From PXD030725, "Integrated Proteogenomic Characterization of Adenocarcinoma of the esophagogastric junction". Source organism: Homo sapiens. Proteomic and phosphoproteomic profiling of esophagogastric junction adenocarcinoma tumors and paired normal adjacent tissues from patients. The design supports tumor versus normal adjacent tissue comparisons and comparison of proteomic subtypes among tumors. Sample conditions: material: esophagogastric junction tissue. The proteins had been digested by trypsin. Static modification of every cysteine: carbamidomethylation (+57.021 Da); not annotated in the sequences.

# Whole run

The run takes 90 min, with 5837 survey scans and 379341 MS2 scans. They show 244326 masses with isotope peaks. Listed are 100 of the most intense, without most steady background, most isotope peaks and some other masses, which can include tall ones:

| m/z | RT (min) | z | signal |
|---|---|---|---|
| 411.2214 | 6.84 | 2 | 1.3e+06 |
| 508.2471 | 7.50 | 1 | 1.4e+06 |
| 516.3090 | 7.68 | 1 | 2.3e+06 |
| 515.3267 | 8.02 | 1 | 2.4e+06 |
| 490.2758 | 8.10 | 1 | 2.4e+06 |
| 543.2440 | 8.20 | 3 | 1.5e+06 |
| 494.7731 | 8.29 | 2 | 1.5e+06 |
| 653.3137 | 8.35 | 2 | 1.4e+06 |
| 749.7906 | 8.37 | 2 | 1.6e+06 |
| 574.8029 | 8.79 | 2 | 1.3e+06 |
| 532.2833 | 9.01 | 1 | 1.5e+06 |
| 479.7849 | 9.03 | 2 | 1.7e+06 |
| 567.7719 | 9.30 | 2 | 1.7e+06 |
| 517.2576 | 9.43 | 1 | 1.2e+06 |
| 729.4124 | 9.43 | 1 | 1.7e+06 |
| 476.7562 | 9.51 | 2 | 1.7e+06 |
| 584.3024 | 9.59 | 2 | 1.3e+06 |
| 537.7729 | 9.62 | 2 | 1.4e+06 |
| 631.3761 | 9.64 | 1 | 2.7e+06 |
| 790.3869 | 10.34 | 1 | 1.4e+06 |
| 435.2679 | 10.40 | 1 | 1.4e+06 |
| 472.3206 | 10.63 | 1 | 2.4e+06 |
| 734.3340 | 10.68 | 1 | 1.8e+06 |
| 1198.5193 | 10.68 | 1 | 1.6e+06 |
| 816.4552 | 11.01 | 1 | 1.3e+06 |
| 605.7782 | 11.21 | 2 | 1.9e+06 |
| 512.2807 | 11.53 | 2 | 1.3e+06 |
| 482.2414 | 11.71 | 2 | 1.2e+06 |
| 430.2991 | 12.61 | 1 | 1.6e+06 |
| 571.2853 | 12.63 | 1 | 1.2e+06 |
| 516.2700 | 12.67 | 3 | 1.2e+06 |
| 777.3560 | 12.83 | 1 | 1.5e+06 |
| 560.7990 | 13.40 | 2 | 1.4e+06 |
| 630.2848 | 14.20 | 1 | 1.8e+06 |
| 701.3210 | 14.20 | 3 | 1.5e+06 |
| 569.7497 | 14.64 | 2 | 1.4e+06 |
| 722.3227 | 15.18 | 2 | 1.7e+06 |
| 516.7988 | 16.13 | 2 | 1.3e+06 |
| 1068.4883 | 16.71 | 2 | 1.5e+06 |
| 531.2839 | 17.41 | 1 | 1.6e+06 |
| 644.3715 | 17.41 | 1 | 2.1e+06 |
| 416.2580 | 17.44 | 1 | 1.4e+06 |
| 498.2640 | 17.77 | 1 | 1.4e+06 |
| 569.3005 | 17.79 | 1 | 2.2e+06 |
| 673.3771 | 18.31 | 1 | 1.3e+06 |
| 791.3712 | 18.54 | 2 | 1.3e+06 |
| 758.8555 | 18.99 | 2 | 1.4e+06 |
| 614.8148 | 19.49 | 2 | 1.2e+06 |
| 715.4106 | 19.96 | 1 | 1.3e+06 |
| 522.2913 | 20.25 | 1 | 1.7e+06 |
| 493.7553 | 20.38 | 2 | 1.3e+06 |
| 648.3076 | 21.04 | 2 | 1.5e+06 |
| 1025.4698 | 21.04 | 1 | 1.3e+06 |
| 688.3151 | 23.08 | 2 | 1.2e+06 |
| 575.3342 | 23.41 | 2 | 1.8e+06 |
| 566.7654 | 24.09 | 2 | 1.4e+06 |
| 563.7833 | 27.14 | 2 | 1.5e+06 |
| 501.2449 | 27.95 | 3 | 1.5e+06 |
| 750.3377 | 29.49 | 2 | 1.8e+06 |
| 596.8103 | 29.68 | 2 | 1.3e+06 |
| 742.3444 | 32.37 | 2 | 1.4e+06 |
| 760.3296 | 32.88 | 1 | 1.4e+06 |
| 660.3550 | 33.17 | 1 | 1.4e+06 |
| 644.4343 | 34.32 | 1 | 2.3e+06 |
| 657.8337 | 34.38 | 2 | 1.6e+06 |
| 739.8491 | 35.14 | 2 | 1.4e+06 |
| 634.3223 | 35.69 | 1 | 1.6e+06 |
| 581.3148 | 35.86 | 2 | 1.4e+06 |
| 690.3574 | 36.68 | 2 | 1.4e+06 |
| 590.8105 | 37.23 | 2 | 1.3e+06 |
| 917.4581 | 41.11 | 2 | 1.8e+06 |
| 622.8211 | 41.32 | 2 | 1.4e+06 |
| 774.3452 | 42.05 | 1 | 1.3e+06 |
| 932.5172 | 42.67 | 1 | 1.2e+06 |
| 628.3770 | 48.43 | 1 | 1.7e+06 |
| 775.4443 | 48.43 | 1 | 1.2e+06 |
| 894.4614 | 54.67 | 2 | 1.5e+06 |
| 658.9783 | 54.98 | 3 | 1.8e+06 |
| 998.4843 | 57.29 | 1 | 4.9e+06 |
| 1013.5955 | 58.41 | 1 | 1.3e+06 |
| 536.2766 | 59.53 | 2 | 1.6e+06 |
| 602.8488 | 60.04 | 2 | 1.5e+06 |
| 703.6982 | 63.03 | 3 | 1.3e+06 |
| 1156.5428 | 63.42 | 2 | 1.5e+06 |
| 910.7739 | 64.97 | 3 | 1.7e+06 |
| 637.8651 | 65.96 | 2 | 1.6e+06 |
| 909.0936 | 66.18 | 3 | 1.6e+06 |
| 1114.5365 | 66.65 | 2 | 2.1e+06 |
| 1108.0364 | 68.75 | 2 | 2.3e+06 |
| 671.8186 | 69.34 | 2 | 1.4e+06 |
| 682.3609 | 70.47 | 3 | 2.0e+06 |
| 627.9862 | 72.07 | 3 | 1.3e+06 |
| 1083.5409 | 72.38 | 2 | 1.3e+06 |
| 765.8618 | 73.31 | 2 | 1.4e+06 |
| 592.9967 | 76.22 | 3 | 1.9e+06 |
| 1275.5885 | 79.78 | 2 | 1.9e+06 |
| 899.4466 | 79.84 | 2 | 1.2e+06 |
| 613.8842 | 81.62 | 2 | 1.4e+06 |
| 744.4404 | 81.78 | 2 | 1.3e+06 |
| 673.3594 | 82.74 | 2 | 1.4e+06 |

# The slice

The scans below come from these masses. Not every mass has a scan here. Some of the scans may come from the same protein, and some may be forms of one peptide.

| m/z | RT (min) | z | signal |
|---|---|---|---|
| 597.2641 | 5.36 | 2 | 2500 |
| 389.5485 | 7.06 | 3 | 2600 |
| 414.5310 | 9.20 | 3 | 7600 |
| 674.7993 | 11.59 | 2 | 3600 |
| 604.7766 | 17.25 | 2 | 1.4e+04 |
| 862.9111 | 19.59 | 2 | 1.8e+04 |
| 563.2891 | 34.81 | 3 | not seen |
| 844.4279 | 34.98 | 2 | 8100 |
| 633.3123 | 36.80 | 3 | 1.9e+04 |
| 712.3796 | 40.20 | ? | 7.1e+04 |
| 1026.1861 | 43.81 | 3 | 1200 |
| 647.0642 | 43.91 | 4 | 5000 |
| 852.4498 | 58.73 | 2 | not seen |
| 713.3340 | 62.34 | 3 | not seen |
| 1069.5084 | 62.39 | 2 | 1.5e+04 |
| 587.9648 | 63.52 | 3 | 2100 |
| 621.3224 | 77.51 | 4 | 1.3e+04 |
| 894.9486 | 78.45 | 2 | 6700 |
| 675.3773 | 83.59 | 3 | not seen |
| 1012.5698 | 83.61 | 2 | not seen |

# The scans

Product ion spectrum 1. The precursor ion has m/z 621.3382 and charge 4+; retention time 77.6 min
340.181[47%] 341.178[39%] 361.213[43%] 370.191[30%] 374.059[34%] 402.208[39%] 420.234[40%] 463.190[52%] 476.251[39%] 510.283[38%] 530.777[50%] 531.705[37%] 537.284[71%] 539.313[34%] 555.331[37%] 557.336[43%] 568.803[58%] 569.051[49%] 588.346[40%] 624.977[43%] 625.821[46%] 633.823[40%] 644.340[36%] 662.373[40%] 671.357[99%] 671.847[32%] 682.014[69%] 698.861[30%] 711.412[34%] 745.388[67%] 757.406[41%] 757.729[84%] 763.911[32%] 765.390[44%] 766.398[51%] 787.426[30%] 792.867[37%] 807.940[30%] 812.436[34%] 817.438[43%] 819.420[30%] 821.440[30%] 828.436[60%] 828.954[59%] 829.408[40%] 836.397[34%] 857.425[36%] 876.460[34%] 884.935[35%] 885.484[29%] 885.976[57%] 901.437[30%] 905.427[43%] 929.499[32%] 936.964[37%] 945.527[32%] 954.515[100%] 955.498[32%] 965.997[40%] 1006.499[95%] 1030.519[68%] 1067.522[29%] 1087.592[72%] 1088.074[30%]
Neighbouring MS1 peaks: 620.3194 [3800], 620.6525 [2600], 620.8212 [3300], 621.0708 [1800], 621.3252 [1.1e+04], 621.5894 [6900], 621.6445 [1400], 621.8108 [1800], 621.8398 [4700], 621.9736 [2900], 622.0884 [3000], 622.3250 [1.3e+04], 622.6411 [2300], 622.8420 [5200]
Peptide call: VIPLEYLEAIHHLHEEWLIK
P(correct): 0.90
Lower-ranked matches: none
From: Thymidine kinase 2, mitochondrial (TK2, O00142)
Fragment matches: 817.438: y6, 954.515: y7 +H, 671.357: y10^2 +HHL, 965.997: y15^2, 644.340: y15^3, 1030.519: y16^2 +E, 757.406: y18^3 +PL, 510.283: b13^3, 819.420: y13-17^2

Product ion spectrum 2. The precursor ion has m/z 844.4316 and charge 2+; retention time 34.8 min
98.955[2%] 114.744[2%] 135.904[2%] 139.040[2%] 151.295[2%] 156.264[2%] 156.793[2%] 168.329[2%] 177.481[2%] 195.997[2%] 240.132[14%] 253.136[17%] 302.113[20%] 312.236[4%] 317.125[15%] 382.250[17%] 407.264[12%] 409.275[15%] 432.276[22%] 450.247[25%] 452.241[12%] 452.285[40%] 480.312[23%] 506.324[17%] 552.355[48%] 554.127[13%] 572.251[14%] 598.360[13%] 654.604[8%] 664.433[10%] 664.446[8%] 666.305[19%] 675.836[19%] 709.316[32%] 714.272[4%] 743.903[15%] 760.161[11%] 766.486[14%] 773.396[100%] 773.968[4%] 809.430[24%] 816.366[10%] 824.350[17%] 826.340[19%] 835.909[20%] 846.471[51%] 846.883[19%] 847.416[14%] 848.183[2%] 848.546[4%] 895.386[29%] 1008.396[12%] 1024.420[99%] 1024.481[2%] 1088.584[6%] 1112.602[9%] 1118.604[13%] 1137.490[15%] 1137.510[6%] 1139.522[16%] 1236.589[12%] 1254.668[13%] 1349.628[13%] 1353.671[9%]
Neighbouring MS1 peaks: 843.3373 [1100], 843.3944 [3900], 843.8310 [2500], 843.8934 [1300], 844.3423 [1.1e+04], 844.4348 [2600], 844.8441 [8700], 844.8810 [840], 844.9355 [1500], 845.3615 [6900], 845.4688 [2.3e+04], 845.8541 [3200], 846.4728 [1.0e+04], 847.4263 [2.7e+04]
Peptide call: AAPVLVIEADHHMER
P(correct): 0.99
Lower-ranked matches: none
From: Thymidine kinase 2, mitochondrial (TK2, O00142)
Fragment matches: 572.251: y4, 709.316: y5 +H, 824.350: y6 +D, 895.386: y7 +A, 1024.420: y8 +E, 1137.510: y9 +I, 1236.589: y10 +V, 773.396: y13^2 +PVL, 240.132: b3 +AAP, 452.285: b5 +VL, 664.433: b7 +VI, 835.909: precursor-17^2

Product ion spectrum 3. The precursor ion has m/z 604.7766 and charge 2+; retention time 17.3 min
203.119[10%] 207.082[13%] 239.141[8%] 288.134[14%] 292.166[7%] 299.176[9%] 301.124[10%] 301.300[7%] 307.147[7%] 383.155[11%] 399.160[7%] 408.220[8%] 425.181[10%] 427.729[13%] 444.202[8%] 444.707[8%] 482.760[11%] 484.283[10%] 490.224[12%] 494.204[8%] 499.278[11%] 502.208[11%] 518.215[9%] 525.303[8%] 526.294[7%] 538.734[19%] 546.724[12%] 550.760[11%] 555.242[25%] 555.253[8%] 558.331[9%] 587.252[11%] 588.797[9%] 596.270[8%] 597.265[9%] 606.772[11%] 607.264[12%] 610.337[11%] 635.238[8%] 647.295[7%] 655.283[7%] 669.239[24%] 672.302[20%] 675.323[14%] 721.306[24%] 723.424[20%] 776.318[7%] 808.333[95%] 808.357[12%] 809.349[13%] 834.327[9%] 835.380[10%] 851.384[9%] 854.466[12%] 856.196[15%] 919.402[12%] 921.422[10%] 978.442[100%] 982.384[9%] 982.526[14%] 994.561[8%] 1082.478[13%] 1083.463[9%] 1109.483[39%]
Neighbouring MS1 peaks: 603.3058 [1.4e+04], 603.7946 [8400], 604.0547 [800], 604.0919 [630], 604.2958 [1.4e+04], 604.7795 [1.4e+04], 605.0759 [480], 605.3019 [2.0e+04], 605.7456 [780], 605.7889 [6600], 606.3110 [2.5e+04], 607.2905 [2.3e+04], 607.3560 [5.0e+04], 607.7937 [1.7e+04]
Peptide call: VMGLSNYHCK
P(correct): 0.99
Lower-ranked matches: none
From: Deubiquitinating protein VCPIP1 (VCPIP1, Q96JH7)
Fragment matches: 444.202: y3 +HCK, 607.264: y4 +Y, 721.306: y5 +N, 808.333: y6 +S, 921.422: y7 +L, 978.442: y8 +G, 1109.483: y9 +M, 555.242: y9^2, 288.134: b3 +VMG, 203.119: a2, 596.270: precursor-17^2

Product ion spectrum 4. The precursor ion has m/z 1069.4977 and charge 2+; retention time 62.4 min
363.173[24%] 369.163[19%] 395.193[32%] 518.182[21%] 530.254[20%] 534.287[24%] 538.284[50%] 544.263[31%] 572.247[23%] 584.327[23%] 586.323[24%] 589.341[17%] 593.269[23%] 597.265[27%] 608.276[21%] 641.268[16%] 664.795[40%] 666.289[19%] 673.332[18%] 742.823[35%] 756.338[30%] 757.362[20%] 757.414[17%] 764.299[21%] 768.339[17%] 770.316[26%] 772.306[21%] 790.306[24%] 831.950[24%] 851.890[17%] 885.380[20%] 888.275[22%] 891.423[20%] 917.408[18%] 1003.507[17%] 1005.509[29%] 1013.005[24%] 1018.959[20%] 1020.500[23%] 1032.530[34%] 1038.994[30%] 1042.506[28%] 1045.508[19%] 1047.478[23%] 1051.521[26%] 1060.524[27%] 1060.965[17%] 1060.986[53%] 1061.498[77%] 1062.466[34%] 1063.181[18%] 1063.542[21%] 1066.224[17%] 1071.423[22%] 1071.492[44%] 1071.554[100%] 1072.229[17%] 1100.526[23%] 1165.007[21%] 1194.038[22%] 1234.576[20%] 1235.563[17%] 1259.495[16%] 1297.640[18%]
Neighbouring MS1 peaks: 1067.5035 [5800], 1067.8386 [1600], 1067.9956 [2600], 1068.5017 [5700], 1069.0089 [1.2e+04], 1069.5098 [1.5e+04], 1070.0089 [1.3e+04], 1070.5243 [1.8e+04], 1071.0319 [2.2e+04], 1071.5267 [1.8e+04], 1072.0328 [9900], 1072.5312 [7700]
Peptide call: ELCTHLMEENMIVYVEK
P(correct): 0.90
Lower-ranked matches: none
From: NAD kinase (NADK, O95544)
Fragment matches: 538.284: y4, 641.268: b5, 885.380: b7 +LM, 572.247: b9^2 +EE, 742.823: b12-17^2, 1060.986: precursor-17^2

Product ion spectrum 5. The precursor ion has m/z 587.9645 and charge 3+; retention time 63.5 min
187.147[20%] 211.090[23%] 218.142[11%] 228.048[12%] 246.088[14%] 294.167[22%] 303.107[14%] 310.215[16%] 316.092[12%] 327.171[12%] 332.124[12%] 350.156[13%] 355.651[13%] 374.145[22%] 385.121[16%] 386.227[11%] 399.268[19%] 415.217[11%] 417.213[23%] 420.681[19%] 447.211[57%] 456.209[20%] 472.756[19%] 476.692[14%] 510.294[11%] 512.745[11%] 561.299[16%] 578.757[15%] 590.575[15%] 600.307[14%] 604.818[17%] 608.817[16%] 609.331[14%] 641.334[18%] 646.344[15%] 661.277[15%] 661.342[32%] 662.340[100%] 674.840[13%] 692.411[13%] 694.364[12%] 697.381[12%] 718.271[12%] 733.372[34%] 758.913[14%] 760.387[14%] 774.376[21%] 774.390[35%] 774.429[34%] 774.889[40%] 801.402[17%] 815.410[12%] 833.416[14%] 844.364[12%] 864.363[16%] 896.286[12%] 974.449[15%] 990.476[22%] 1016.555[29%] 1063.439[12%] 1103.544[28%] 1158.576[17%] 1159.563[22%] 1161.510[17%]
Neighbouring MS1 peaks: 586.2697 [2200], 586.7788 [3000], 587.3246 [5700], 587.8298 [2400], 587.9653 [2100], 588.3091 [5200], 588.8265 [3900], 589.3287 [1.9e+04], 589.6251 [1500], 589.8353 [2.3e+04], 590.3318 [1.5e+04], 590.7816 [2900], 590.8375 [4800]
Peptide call: TLAEMLLQEAEEEKK
P(correct): 0.99
Lower-ranked matches: none
From: Olfactomedin-like protein 1 (OLFML1, Q6UWY5)
Fragment matches: 662.340: y5, 733.372: y6 +A, 990.476: y8 +QE, 1103.544: y9 +L, 608.817: y10^2 +L, 774.390: y13^2 +AEM, 415.217: b4, 600.307: y10-17^2, 641.334: b6-18, 187.147: a2, 774.889: y13^2 M+1

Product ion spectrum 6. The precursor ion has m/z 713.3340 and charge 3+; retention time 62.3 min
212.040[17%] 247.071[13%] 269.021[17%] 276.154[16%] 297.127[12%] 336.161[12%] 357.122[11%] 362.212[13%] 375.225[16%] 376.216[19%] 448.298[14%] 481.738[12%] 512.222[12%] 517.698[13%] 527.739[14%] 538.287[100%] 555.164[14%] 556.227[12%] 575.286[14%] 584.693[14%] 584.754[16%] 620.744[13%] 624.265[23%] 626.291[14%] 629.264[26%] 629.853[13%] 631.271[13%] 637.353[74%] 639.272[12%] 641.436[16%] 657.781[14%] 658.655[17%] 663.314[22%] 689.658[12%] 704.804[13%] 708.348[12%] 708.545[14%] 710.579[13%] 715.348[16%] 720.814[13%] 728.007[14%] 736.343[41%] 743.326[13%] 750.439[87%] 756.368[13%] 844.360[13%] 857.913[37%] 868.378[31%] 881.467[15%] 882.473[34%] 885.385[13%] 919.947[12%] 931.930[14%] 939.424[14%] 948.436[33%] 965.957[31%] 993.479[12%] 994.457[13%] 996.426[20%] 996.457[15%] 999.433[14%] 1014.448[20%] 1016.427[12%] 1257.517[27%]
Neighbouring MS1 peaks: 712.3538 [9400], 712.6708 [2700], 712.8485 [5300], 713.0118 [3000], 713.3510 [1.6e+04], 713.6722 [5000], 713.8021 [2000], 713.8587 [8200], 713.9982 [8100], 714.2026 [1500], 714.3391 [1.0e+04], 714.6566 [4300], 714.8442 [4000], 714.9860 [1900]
Peptide call: ELCTHLMEENMIVYVEK
P(correct): 0.99
Lower-ranked matches: none
From: NAD kinase (NADK, O95544)
Fragment matches: 276.154: y2 +EK, 375.225: y3 +V, 538.287: y4 +Y, 637.353: y5 +V, 750.439: y6 +I, 881.467: y7 +M, 948.436: y15^2, 885.385: b7, 1014.448: b8 +E, 1257.517: b10 +EN, 629.264: b10^2, 931.930: b15^2, 996.457: b16^2 +E, 939.424: y15-18^2, 736.343: b6-18, 996.426: b8-18, 620.744: b10-17^2

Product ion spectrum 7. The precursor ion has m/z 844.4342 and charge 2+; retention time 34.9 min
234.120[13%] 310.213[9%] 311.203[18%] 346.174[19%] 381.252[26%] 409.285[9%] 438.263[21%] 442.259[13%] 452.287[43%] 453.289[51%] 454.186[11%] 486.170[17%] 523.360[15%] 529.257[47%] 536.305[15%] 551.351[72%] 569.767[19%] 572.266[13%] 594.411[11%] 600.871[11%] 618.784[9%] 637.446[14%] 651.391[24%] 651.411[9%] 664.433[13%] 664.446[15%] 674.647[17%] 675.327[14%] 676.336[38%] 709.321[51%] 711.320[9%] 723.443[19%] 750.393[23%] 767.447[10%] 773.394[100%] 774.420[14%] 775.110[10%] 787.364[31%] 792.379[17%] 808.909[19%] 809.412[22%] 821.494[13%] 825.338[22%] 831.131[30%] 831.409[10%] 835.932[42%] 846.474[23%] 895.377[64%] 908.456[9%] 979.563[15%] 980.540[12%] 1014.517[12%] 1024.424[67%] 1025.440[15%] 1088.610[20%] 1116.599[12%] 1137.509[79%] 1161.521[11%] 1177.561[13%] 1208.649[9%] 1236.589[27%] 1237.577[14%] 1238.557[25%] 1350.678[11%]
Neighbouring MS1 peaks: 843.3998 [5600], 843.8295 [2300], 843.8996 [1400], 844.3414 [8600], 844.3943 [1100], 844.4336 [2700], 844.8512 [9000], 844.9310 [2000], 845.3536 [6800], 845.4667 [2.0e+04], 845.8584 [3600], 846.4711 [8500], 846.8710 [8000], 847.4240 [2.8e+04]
The same precursor as scan 2 and at about the same time. Shared peaks include scan 2's b5, b7, y5, y7, y8, y9, y10 and y13^2.
Peptide call: AAPVLVIEADHHMER
P(correct): 0.99
Lower-ranked matches: none
From: Thymidine kinase 2, mitochondrial (TK2, O00142)
Fragment matches: 572.266: y4, 709.321: y5 +H, 895.377: y7 +AD, 1024.424: y8 +E, 1137.509: y9 +I, 1236.589: y10 +V, 618.784: y10^2, 675.327: y11^2 +L, 773.394: y13^2 +PV, 808.909: y14^2 +A, 452.287: b5, 551.351: b6 +V, 664.433: b7 +I, 979.563: b10 +EAD, 1116.599: b11 +H, 523.360: a6, 1088.610: a11, 835.932: precursor-17^2, 310.213: internal-PVL, 381.252: internal-APVL, 809.412: y14^2 M+1

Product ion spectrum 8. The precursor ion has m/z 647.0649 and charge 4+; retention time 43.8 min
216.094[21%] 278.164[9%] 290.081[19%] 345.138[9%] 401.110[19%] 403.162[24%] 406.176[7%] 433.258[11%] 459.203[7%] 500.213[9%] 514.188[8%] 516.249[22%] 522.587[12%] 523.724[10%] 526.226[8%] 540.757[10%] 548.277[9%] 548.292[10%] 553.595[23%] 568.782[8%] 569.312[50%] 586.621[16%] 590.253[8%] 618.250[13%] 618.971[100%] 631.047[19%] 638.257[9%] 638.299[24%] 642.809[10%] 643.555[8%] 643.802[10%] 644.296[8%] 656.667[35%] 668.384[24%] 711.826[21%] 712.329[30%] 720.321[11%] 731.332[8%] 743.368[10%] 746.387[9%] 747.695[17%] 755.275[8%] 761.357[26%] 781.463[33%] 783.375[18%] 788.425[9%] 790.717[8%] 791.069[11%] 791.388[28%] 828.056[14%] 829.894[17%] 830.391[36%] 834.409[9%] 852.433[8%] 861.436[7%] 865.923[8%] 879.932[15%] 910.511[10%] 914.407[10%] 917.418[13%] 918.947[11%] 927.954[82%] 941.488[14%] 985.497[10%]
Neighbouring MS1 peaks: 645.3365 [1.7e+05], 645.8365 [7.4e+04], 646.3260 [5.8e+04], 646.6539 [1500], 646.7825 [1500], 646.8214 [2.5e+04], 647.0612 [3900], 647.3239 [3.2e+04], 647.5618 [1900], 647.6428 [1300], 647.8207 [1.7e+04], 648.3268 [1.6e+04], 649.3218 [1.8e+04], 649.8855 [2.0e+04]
Peptide call: SQECLIPVHVDGDGHCLVHAVSR
P(correct): 0.99
Lower-ranked matches: none
From: Deubiquitinating protein VCPIP1 (VCPIP1, Q96JH7)
Fragment matches: 569.312: y5, 668.384: y6 +V, 781.463: y7 +L, 941.488: y8 +C, 711.826: y13^2, 761.357: y14^2 +V, 829.894: y15^2 +H, 553.595: y15^3, 586.621: y16^3 +V, 927.954: y17^2 +P, 618.971: y17^3, 656.667: y18^3 +I, 747.695: y20^3 +CL, 790.717: y21^3 +E, 216.094: b2 +SQ, 345.138: b3 +E, 618.250: b5 +CL, 731.332: b6 +I, 918.947: y17-18^2, 590.253: a5, 642.809: precursor-17^4, 290.081: internal-EC, 403.162: internal-ECL, 516.249: internal-ECLI, 548.277: internal-PVHVD, 712.329: y13^2 M+1

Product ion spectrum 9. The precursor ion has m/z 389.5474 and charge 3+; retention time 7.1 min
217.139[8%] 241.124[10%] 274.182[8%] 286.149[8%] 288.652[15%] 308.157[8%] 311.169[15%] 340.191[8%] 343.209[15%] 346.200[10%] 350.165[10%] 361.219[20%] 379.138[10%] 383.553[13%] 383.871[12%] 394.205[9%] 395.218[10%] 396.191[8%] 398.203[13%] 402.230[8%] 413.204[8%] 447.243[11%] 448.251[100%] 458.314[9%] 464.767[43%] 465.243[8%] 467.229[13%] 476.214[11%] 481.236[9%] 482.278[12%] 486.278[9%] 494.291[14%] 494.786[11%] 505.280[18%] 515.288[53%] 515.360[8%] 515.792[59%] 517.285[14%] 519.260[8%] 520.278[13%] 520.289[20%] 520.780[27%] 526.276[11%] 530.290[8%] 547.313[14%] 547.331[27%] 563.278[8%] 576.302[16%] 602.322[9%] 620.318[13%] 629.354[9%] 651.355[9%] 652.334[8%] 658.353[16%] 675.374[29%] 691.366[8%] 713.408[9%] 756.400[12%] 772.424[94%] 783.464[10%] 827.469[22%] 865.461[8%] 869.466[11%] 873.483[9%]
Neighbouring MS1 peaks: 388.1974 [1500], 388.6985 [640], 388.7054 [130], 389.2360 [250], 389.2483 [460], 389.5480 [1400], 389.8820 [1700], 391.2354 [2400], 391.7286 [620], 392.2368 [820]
Peptide call: HTRPQVSSVR
P(correct): 0.99
Lower-ranked matches: none
From: Thymidine kinase 2, mitochondrial (TK2, O00142)
Fragment matches: 274.182: y2 +VR, 361.219: y3 +S, 448.251: y4 +S, 547.313: y5 +V, 675.374: y6 +Q, 772.424: y7 +P, 464.767: y8^2 +R, 515.288: y9^2 +T, 395.218: b3 +HTR, 620.318: b5 +PQ, 343.209: y3-18, 530.290: y5-17, 658.353: y6-17, 602.322: b5-18, 383.553: precursor-18^3, 383.871: precursor-17^3, 515.792: y9^2 M+1

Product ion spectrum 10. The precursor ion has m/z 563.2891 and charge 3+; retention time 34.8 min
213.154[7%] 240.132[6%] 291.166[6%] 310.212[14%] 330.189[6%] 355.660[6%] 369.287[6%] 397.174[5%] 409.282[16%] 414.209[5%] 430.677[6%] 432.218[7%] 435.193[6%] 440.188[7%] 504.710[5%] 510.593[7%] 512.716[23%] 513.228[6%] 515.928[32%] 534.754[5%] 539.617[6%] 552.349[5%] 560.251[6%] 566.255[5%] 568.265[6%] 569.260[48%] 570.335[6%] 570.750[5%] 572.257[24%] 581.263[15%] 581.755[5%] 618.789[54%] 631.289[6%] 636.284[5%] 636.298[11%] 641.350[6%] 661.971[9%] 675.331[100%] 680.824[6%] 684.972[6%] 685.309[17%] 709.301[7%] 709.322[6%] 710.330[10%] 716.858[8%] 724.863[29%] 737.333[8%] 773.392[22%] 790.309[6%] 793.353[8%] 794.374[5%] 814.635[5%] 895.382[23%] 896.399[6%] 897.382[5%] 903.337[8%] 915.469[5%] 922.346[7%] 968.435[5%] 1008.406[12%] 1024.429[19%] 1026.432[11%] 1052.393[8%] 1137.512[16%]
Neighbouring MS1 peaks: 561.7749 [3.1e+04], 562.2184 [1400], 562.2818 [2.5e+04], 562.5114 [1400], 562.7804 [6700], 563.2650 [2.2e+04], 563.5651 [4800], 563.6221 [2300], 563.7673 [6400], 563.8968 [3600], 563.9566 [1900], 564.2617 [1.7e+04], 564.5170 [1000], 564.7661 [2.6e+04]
The same neutral mass as scan 2, at another charge and at about the same time. Shared peaks include scan 2's b3, y4, y5, y7, y8, y9 and y13^2.
Peptide call: AAPVLVIEADHHMER
P(correct): 0.99
Lower-ranked matches: none
From: Thymidine kinase 2, mitochondrial (TK2, O00142)
Fragment matches: 572.257: y4, 709.322: y5 +H, 895.382: y7 +AD, 1024.429: y8 +E, 512.716: y8^2, 1137.512: y9 +I, 569.260: y9^2, 618.789: y10^2 +V, 675.331: y11^2 +L, 724.863: y12^2 +V, 773.392: y13^2 +P, 515.928: y13^3, 240.132: b3 +AAP, 560.251: y9-18^2, 310.212: internal-PVL, 409.282: internal-PVLV

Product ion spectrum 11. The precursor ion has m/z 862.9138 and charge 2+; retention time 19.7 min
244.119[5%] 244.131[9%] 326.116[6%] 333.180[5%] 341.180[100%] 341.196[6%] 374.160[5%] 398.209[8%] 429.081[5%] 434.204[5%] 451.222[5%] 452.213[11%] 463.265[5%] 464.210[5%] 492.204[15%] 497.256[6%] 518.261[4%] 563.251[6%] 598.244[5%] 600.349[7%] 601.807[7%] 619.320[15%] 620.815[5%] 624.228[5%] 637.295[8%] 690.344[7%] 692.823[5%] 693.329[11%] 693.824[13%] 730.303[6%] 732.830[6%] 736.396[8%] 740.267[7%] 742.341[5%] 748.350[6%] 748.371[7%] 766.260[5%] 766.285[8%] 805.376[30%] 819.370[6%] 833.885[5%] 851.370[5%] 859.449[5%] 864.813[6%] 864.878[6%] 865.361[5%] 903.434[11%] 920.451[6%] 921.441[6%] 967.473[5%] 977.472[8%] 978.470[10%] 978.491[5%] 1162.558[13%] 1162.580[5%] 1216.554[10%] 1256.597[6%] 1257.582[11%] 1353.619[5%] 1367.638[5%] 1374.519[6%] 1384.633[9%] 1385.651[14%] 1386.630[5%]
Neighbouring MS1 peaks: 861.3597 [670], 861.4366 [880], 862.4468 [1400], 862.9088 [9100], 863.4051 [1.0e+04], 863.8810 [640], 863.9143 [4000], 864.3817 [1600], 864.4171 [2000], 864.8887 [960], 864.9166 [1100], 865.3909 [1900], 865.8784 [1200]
Peptide call: GDGSIVYLDGDRTNSR
P(correct): 0.50
Lower-ranked matches: none
From: Deubiquitinating protein VCPIP1 (VCPIP1, Q96JH7), if the peptide is right
Fragment matches: 748.371: y6, 805.376: y7 +G, 920.451: b9, 977.472: b10 +G

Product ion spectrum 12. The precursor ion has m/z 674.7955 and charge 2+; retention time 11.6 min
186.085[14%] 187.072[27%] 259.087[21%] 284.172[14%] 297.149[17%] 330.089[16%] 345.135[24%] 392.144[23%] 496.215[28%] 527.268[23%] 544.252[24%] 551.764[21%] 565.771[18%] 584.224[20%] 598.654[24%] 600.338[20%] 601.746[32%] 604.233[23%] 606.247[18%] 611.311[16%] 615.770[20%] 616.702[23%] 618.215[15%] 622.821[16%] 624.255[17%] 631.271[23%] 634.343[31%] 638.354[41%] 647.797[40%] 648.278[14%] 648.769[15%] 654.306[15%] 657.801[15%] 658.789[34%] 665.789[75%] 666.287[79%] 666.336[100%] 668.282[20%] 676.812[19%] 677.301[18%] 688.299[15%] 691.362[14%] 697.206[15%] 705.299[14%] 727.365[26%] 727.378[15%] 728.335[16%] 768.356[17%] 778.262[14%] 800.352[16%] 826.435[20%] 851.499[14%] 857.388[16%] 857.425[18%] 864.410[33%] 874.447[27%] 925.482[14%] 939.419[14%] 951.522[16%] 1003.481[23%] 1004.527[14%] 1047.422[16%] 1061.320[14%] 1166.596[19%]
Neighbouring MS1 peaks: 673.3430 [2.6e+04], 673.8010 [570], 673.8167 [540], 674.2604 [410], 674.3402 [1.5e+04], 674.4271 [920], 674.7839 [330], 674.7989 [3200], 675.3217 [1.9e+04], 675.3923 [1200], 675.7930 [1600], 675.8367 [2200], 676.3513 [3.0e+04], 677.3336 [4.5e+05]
Peptide call: QGCEFENTVHK
P(correct): 0.99
Lower-ranked matches: none
From: C-X-C chemokine receptor type 4 (CXCR4, P61073)
Fragment matches: 284.172: y2 +HK, 727.378: y6, 874.447: y7 +F, 1003.481: y8 +E, 186.085: b2 +QG, 601.746: b10^2, 857.425: y7-17, 1047.422: b9-18, 665.789: precursor-18^2, 666.287: precursor-17^2

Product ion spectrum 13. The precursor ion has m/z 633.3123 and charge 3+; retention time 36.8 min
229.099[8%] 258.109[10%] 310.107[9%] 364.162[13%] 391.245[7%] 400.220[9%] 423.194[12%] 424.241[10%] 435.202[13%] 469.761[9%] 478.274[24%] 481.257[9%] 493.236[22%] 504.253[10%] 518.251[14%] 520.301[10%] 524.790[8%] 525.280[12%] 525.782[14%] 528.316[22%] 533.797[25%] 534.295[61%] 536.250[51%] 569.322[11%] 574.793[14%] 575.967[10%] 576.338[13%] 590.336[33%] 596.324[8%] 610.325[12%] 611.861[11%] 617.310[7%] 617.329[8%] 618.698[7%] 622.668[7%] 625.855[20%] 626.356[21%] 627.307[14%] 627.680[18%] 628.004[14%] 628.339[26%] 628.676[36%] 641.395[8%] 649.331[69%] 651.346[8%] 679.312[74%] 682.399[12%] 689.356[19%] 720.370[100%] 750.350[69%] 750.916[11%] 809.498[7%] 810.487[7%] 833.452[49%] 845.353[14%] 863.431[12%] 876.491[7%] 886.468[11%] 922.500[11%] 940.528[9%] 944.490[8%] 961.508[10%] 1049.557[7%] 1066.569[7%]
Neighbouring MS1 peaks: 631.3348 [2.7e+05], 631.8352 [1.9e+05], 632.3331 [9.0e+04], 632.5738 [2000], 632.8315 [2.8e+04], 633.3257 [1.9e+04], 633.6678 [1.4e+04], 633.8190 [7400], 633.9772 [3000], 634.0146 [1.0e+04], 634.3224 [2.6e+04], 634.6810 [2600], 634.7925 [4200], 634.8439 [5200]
Peptide call: DGHLNKPICIAWSSSGR
P(correct): 0.90
Lower-ranked matches: none
From: Deubiquitinating protein VCPIP1 (VCPIP1, Q96JH7)
Fragment matches: 493.236: y5, 679.312: y6 +W, 750.350: y7 +A, 863.431: y8 +I, 617.310: y11^2 +PIC, 575.967: y15^3, 310.107: b3 +DGH, 423.194: b4 +L, 518.251: b9^2, 574.793: b10^2 +I, 610.325: b11^2 +A, 627.307: precursor-18^3
Further peaks fit a co-eluting peptide: KGDVKPLAEQIAITAGCK (3+), giving 364.162: y3, 435.202: y4, 536.250: y5, 649.331: y6, 720.370: y7, 833.452: y8, 961.508: y9

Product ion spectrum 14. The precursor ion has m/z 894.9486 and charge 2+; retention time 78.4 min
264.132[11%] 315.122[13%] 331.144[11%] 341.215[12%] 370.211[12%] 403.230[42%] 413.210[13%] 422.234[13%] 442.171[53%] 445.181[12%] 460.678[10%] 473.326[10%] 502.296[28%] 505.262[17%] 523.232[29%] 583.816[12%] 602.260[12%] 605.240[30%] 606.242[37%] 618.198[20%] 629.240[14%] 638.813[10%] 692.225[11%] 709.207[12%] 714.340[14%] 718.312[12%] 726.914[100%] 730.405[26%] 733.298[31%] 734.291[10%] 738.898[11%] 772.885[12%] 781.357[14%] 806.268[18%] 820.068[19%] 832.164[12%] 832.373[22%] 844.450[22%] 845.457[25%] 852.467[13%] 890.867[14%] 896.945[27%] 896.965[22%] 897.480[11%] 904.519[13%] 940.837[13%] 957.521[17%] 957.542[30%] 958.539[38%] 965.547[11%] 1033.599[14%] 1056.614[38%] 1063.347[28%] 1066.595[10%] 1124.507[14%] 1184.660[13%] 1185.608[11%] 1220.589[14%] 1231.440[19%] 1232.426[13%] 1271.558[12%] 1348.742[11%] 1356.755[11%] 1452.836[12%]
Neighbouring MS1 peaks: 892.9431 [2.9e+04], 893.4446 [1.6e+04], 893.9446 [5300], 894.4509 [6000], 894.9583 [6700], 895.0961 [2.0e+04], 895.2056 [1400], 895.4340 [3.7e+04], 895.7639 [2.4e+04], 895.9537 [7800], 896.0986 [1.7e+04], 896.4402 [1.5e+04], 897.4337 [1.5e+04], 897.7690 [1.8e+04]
Peptide call: (pyro)-QAMQYQVLNEVVIDR
P(correct): 0.99
Lower-ranked matches: none
From: NAD kinase (NADK, O95544)
Fragment matches: 403.230: y3 +IDR, 502.296: y4 +V, 730.405: y6 +EV, 844.450: y7 +N, 957.542: y8 +L, 1056.614: y9 +V, 1184.660: y10 +Q, 442.171: b4, 605.240: b5 +Y, 733.298: b6 +Q, 832.373: b7 +V, 331.144: internal-AMQ

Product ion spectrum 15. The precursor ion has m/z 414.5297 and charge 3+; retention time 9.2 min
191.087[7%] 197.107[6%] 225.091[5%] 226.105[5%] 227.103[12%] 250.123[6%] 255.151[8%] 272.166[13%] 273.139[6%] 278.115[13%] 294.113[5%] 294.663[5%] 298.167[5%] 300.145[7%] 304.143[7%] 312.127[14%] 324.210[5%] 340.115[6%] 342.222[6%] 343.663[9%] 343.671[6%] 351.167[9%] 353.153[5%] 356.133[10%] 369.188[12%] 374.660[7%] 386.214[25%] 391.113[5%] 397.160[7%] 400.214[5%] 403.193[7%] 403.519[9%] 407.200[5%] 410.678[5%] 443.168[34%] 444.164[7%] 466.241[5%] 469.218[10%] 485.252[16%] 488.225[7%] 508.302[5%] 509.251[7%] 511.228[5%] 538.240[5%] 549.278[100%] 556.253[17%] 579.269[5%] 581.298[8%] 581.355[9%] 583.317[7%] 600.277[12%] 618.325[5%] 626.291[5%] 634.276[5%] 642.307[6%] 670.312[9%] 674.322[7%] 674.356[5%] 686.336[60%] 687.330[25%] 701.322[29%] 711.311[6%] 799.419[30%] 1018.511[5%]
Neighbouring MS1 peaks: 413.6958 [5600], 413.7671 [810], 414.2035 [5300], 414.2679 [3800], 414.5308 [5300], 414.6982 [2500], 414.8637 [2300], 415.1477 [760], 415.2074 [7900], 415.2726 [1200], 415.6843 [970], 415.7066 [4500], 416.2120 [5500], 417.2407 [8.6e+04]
Peptide call: SHSMIHYNPR
P(correct): 0.99
Lower-ranked matches: none
From: Olfactomedin-like protein 1 (OLFML1, Q6UWY5)
Fragment matches: 386.214: y3 +NPR, 549.278: y4 +Y, 686.336: y5 +H, 343.671: y5^2, 799.419: y6 +I, 400.214: y6^2, 509.251: y8^2 +SM, 312.127: b3 +SHS, 443.168: b4 +M, 556.253: b5 +I, 369.188: y3-17, 538.240: b5-18, 278.115: internal-YN

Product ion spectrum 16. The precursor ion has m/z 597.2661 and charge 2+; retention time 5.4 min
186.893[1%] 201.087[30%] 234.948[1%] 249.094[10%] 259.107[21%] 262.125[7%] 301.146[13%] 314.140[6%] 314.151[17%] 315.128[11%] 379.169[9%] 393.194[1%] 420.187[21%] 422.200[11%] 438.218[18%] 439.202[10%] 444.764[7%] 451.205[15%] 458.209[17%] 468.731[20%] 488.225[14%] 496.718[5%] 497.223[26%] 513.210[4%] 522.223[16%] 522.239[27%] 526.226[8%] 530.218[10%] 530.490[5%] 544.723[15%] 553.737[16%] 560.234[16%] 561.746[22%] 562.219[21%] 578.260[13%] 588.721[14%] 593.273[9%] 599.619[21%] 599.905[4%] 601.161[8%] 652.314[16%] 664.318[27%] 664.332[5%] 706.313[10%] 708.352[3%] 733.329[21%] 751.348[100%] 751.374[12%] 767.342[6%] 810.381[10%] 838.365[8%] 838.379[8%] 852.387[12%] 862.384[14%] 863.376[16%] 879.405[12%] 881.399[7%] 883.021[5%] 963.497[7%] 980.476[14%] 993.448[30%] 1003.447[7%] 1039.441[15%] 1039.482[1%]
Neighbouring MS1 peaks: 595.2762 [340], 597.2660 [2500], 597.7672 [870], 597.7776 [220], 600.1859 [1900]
Peptide call: AEGGQSAAAHSAH
P(correct): 0.99
Lower-ranked matches: none
From: Deubiquitinating protein VCPIP1 (VCPIP1, Q96JH7)
Fragment matches: 314.151: y3 +SAH, 451.205: y4 +H, 522.239: y5 +A, 593.273: y6 +A, 664.318: y7 +A, 751.348: y8 +S, 879.405: y9 +Q, 993.448: y11 +GG, 497.223: y11^2, 561.746: y12^2 +E, 201.087: b2 +AE, 315.128: b4 +GG, 530.218: b6 +QS, 733.329: y8-18, 488.225: y11-18^2, 862.384: b10-18, 863.376: b10-17

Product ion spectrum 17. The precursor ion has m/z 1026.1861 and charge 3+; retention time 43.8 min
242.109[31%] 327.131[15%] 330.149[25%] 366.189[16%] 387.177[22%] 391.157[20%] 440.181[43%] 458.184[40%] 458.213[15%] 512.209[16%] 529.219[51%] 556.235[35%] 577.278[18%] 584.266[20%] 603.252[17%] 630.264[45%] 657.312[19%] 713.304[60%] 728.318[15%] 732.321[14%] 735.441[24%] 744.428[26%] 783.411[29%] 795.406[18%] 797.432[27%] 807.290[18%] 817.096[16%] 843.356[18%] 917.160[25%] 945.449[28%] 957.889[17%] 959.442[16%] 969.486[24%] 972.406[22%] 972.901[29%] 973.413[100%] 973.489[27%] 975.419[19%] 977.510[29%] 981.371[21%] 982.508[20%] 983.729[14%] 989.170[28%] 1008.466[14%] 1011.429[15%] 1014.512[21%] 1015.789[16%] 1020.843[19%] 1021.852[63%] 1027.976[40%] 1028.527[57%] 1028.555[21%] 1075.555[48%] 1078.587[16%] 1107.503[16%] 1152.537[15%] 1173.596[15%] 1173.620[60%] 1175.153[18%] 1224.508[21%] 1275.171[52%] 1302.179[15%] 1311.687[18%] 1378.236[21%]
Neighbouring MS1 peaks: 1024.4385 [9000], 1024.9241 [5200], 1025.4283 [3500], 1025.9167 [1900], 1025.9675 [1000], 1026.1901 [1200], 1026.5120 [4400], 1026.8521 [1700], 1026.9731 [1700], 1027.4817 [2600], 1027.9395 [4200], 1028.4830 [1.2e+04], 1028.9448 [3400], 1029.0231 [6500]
Peptide call: (ac)-AAGSEATTPVIVAAGAGGEEGEHVKPFKPEK
P(correct): 0.60
Lower-ranked matches: none
From: HSPB1-associated protein 1 (HSPBAP1, Q96EW2), if the peptide is right
Fragment matches: 969.486: y19^2, 1075.555: y21^2 +IV, 1173.620: y23^2 +PV, 242.109: b3 +(ac)-AAG, 458.184: b5 +SE, 529.219: b6 +A, 630.264: b7 +T, 440.181: b5-18, 713.304: b8-18

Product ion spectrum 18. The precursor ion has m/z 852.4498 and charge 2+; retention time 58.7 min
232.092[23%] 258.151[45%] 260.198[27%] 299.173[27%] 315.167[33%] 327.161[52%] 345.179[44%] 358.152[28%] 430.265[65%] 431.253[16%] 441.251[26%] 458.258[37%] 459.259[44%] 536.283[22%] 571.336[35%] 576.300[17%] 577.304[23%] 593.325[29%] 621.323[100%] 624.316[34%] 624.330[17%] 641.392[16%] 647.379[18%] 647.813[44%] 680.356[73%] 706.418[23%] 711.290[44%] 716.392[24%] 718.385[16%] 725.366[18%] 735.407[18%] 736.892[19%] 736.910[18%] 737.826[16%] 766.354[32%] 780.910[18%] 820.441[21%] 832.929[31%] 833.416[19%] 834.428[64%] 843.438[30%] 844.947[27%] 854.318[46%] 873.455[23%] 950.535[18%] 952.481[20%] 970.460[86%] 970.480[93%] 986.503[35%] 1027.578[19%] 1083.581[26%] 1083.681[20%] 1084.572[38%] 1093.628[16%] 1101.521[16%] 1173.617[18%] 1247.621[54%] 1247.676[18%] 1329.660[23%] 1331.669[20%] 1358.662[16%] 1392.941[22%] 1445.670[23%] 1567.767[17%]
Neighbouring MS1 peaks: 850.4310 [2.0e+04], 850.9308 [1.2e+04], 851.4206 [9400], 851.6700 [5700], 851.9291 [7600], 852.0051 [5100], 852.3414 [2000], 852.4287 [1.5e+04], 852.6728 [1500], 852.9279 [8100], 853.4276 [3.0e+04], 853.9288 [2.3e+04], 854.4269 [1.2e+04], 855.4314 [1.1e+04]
Peptide call: SGSLLYLHDTLEDIK
P(correct): 0.99
Lower-ranked matches: none
From: Deubiquitinating protein VCPIP1 (VCPIP1, Q96JH7)
Fragment matches: 260.198: y2 +IK, 718.385: y6, 833.416: y7 +D, 970.480: y8 +H, 1083.581: y9 +L, 680.356: y11^2 +LY, 736.910: y12^2 +L, 232.092: b3 +SGS, 345.179: b4 +L, 458.258: b5 +L, 621.323: b6 +Y, 986.503: b9 +LHD, 1329.660: b12 +TLE, 952.481: y8-18, 327.161: b4-18, 716.392: b7-18, 430.265: a5, 593.325: a6, 843.438: precursor-18^2

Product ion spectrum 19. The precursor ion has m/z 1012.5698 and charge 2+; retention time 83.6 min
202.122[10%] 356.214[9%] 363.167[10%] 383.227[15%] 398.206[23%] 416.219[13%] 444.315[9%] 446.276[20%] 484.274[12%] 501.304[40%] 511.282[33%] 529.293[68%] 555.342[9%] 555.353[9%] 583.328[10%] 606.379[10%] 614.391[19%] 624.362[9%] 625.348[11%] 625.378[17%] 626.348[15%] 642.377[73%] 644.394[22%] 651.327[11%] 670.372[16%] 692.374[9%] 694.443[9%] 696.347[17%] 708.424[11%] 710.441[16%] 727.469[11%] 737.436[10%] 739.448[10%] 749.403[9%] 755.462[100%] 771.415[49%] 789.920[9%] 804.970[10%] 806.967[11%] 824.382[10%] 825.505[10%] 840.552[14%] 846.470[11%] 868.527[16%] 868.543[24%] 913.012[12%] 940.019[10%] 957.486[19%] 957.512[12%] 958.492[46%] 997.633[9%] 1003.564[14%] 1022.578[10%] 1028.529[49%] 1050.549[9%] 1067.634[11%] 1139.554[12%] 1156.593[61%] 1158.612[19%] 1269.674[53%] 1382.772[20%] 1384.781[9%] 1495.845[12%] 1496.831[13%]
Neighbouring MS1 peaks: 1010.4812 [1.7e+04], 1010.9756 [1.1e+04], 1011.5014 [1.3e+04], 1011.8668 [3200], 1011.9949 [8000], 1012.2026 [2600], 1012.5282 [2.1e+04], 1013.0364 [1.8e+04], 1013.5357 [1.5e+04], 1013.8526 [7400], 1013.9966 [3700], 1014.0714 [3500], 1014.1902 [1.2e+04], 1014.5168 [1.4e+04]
Peptide call: LSSQLILLQAWTSHLWK
P(correct): 0.99
Lower-ranked matches: none
From: ER membrane protein complex subunit 1 (EMC1, Q8N766)
Fragment matches: 446.276: y3 +LWK, 583.328: y4 +H, 670.372: y5 +S, 771.415: y6 +T, 957.486: y7 +W, 1028.529: y8 +A, 1156.593: y9 +Q, 1269.674: y10 +L, 1382.772: y11 +L, 1495.845: y12 +I, 804.970: y13^2 +L, 416.219: b4, 529.293: b5 +L, 642.377: b6 +I, 755.462: b7 +L, 868.543: b8 +L, 1067.634: b10 +QA, 789.920: b14^2, 846.470: b15^2 +L, 1139.554: y9-17, 626.348: y10-18^2, 398.206: b4-18, 511.282: b5-18, 624.362: b6-18, 625.348: b6-17, 501.304: a5, 727.469: a7, 840.552: a8, 1003.564: precursor-18^2

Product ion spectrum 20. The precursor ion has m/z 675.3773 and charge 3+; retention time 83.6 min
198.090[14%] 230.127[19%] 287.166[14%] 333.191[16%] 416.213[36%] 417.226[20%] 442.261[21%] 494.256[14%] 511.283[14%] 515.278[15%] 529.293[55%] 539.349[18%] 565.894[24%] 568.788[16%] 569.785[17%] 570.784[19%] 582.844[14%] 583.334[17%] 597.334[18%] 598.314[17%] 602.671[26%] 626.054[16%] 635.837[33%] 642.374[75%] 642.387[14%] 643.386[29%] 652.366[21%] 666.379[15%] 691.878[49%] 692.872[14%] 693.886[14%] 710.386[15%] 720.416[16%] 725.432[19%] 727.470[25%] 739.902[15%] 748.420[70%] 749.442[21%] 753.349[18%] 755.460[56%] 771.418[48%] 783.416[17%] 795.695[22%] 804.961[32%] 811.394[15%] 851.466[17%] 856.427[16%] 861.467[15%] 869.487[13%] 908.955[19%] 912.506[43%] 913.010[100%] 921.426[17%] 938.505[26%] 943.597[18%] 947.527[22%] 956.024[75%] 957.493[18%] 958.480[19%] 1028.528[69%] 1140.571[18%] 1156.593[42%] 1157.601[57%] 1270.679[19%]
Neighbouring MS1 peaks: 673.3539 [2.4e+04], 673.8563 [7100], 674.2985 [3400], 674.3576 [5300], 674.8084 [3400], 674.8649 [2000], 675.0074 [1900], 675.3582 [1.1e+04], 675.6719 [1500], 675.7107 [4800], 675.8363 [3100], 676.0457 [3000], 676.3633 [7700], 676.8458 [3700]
Same neutral mass as scan 19, in a different charge state and at about the same time. Recurring here: that scan's b6, b7, y4, y6, y7, y8, y9 and y13^2.
Peptide call: LSSQLILLQAWTSHLWK
P(correct): 0.99
Lower-ranked matches: none
From: ER membrane protein complex subunit 1 (EMC1, Q8N766)
Fragment matches: 333.191: y2 +WK, 583.334: y4 +HL, 771.418: y6 +TS, 957.493: y7 +W, 1028.528: y8 +A, 1156.593: y9 +Q, 691.878: y11^2 +LL, 748.420: y12^2 +I, 804.961: y13^2 +L, 912.506: y15^2 +SQ, 956.024: y16^2 +S, 416.213: b4, 529.293: b5 +L, 642.387: b6 +I, 755.460: b7 +L, 652.366: y5-18, 569.785: y9-18^2, 739.902: y12-17^2, 947.527: y16-17^2, 511.283: b5-18, 727.470: a7, 1157.601: y9 M+1

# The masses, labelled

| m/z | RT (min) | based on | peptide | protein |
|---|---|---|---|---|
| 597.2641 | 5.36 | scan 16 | AEGGQSAAAHSAH | VCPIP1 |
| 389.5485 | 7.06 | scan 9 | HTRPQVSSVR | TK2 |
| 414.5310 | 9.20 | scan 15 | SHSMIHYNPR | OLFML1 |
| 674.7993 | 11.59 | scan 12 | QGCEFENTVHK | CXCR4 |
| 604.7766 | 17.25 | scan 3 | VMGLSNYHCK | VCPIP1 |
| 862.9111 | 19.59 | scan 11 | GDGSIVYLDGDRTNSR (uncertain) | VCPIP1, if the peptide is right |
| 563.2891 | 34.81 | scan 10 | AAPVLVIEADHHMER | TK2 |
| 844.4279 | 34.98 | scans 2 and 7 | AAPVLVIEADHHMER | TK2 |
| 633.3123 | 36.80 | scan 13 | DGHLNKPICIAWSSSGR | VCPIP1 |
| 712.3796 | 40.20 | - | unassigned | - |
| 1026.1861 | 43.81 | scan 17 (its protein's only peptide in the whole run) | (ac)-AAGSEATTPVIVAAGAGGEEGEHVKPFKPEK (uncertain) | HSPBAP1, if the peptide is right (rests on one peptide) |
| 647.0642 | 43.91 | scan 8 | SQECLIPVHVDGDGHCLVHAVSR | VCPIP1 |
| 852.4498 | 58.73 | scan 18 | SGSLLYLHDTLEDIK | VCPIP1 |
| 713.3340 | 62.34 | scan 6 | ELCTHLMEENMIVYVEK | NADK |
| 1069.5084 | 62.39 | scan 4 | ELCTHLMEENMIVYVEK | NADK |
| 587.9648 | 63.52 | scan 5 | TLAEMLLQEAEEEKK | OLFML1 |
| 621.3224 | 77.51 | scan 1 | VIPLEYLEAIHHLHEEWLIK | TK2 |
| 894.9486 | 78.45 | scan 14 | (pyro)-QAMQYQVLNEVVIDR | NADK |
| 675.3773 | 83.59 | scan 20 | LSSQLILLQAWTSHLWK | EMC1 |
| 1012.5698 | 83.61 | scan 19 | LSSQLILLQAWTSHLWK | EMC1 |

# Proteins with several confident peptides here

- Scans 1, 2, 7, 9 and 10: 3 peptides of Thymidine kinase 2, mitochondrial (TK2, O00142). These scans cover residues 121-130, 203-222 and 229-243 of its 265 residues.
- Scans 3, 8, 13, 16 and 18: 5 peptides of Deubiquitinating protein VCPIP1 (VCPIP1, Q96JH7). These scans cover residues 119-128, 185-199, 204-226, 336-352 and 855-867 of its 1222 residues. Scan 11 may belong here too.
- Scans 4, 6 and 14: 2 peptides of NAD kinase (NADK, O95544). These scans cover residues 124-140 and 276-290 of its 446 residues.
- Scans 5 and 15: 2 peptides of Olfactomedin-like protein 1 (OLFML1, Q6UWY5). These scans cover residues 118-132 and 367-376 of its 402 residues.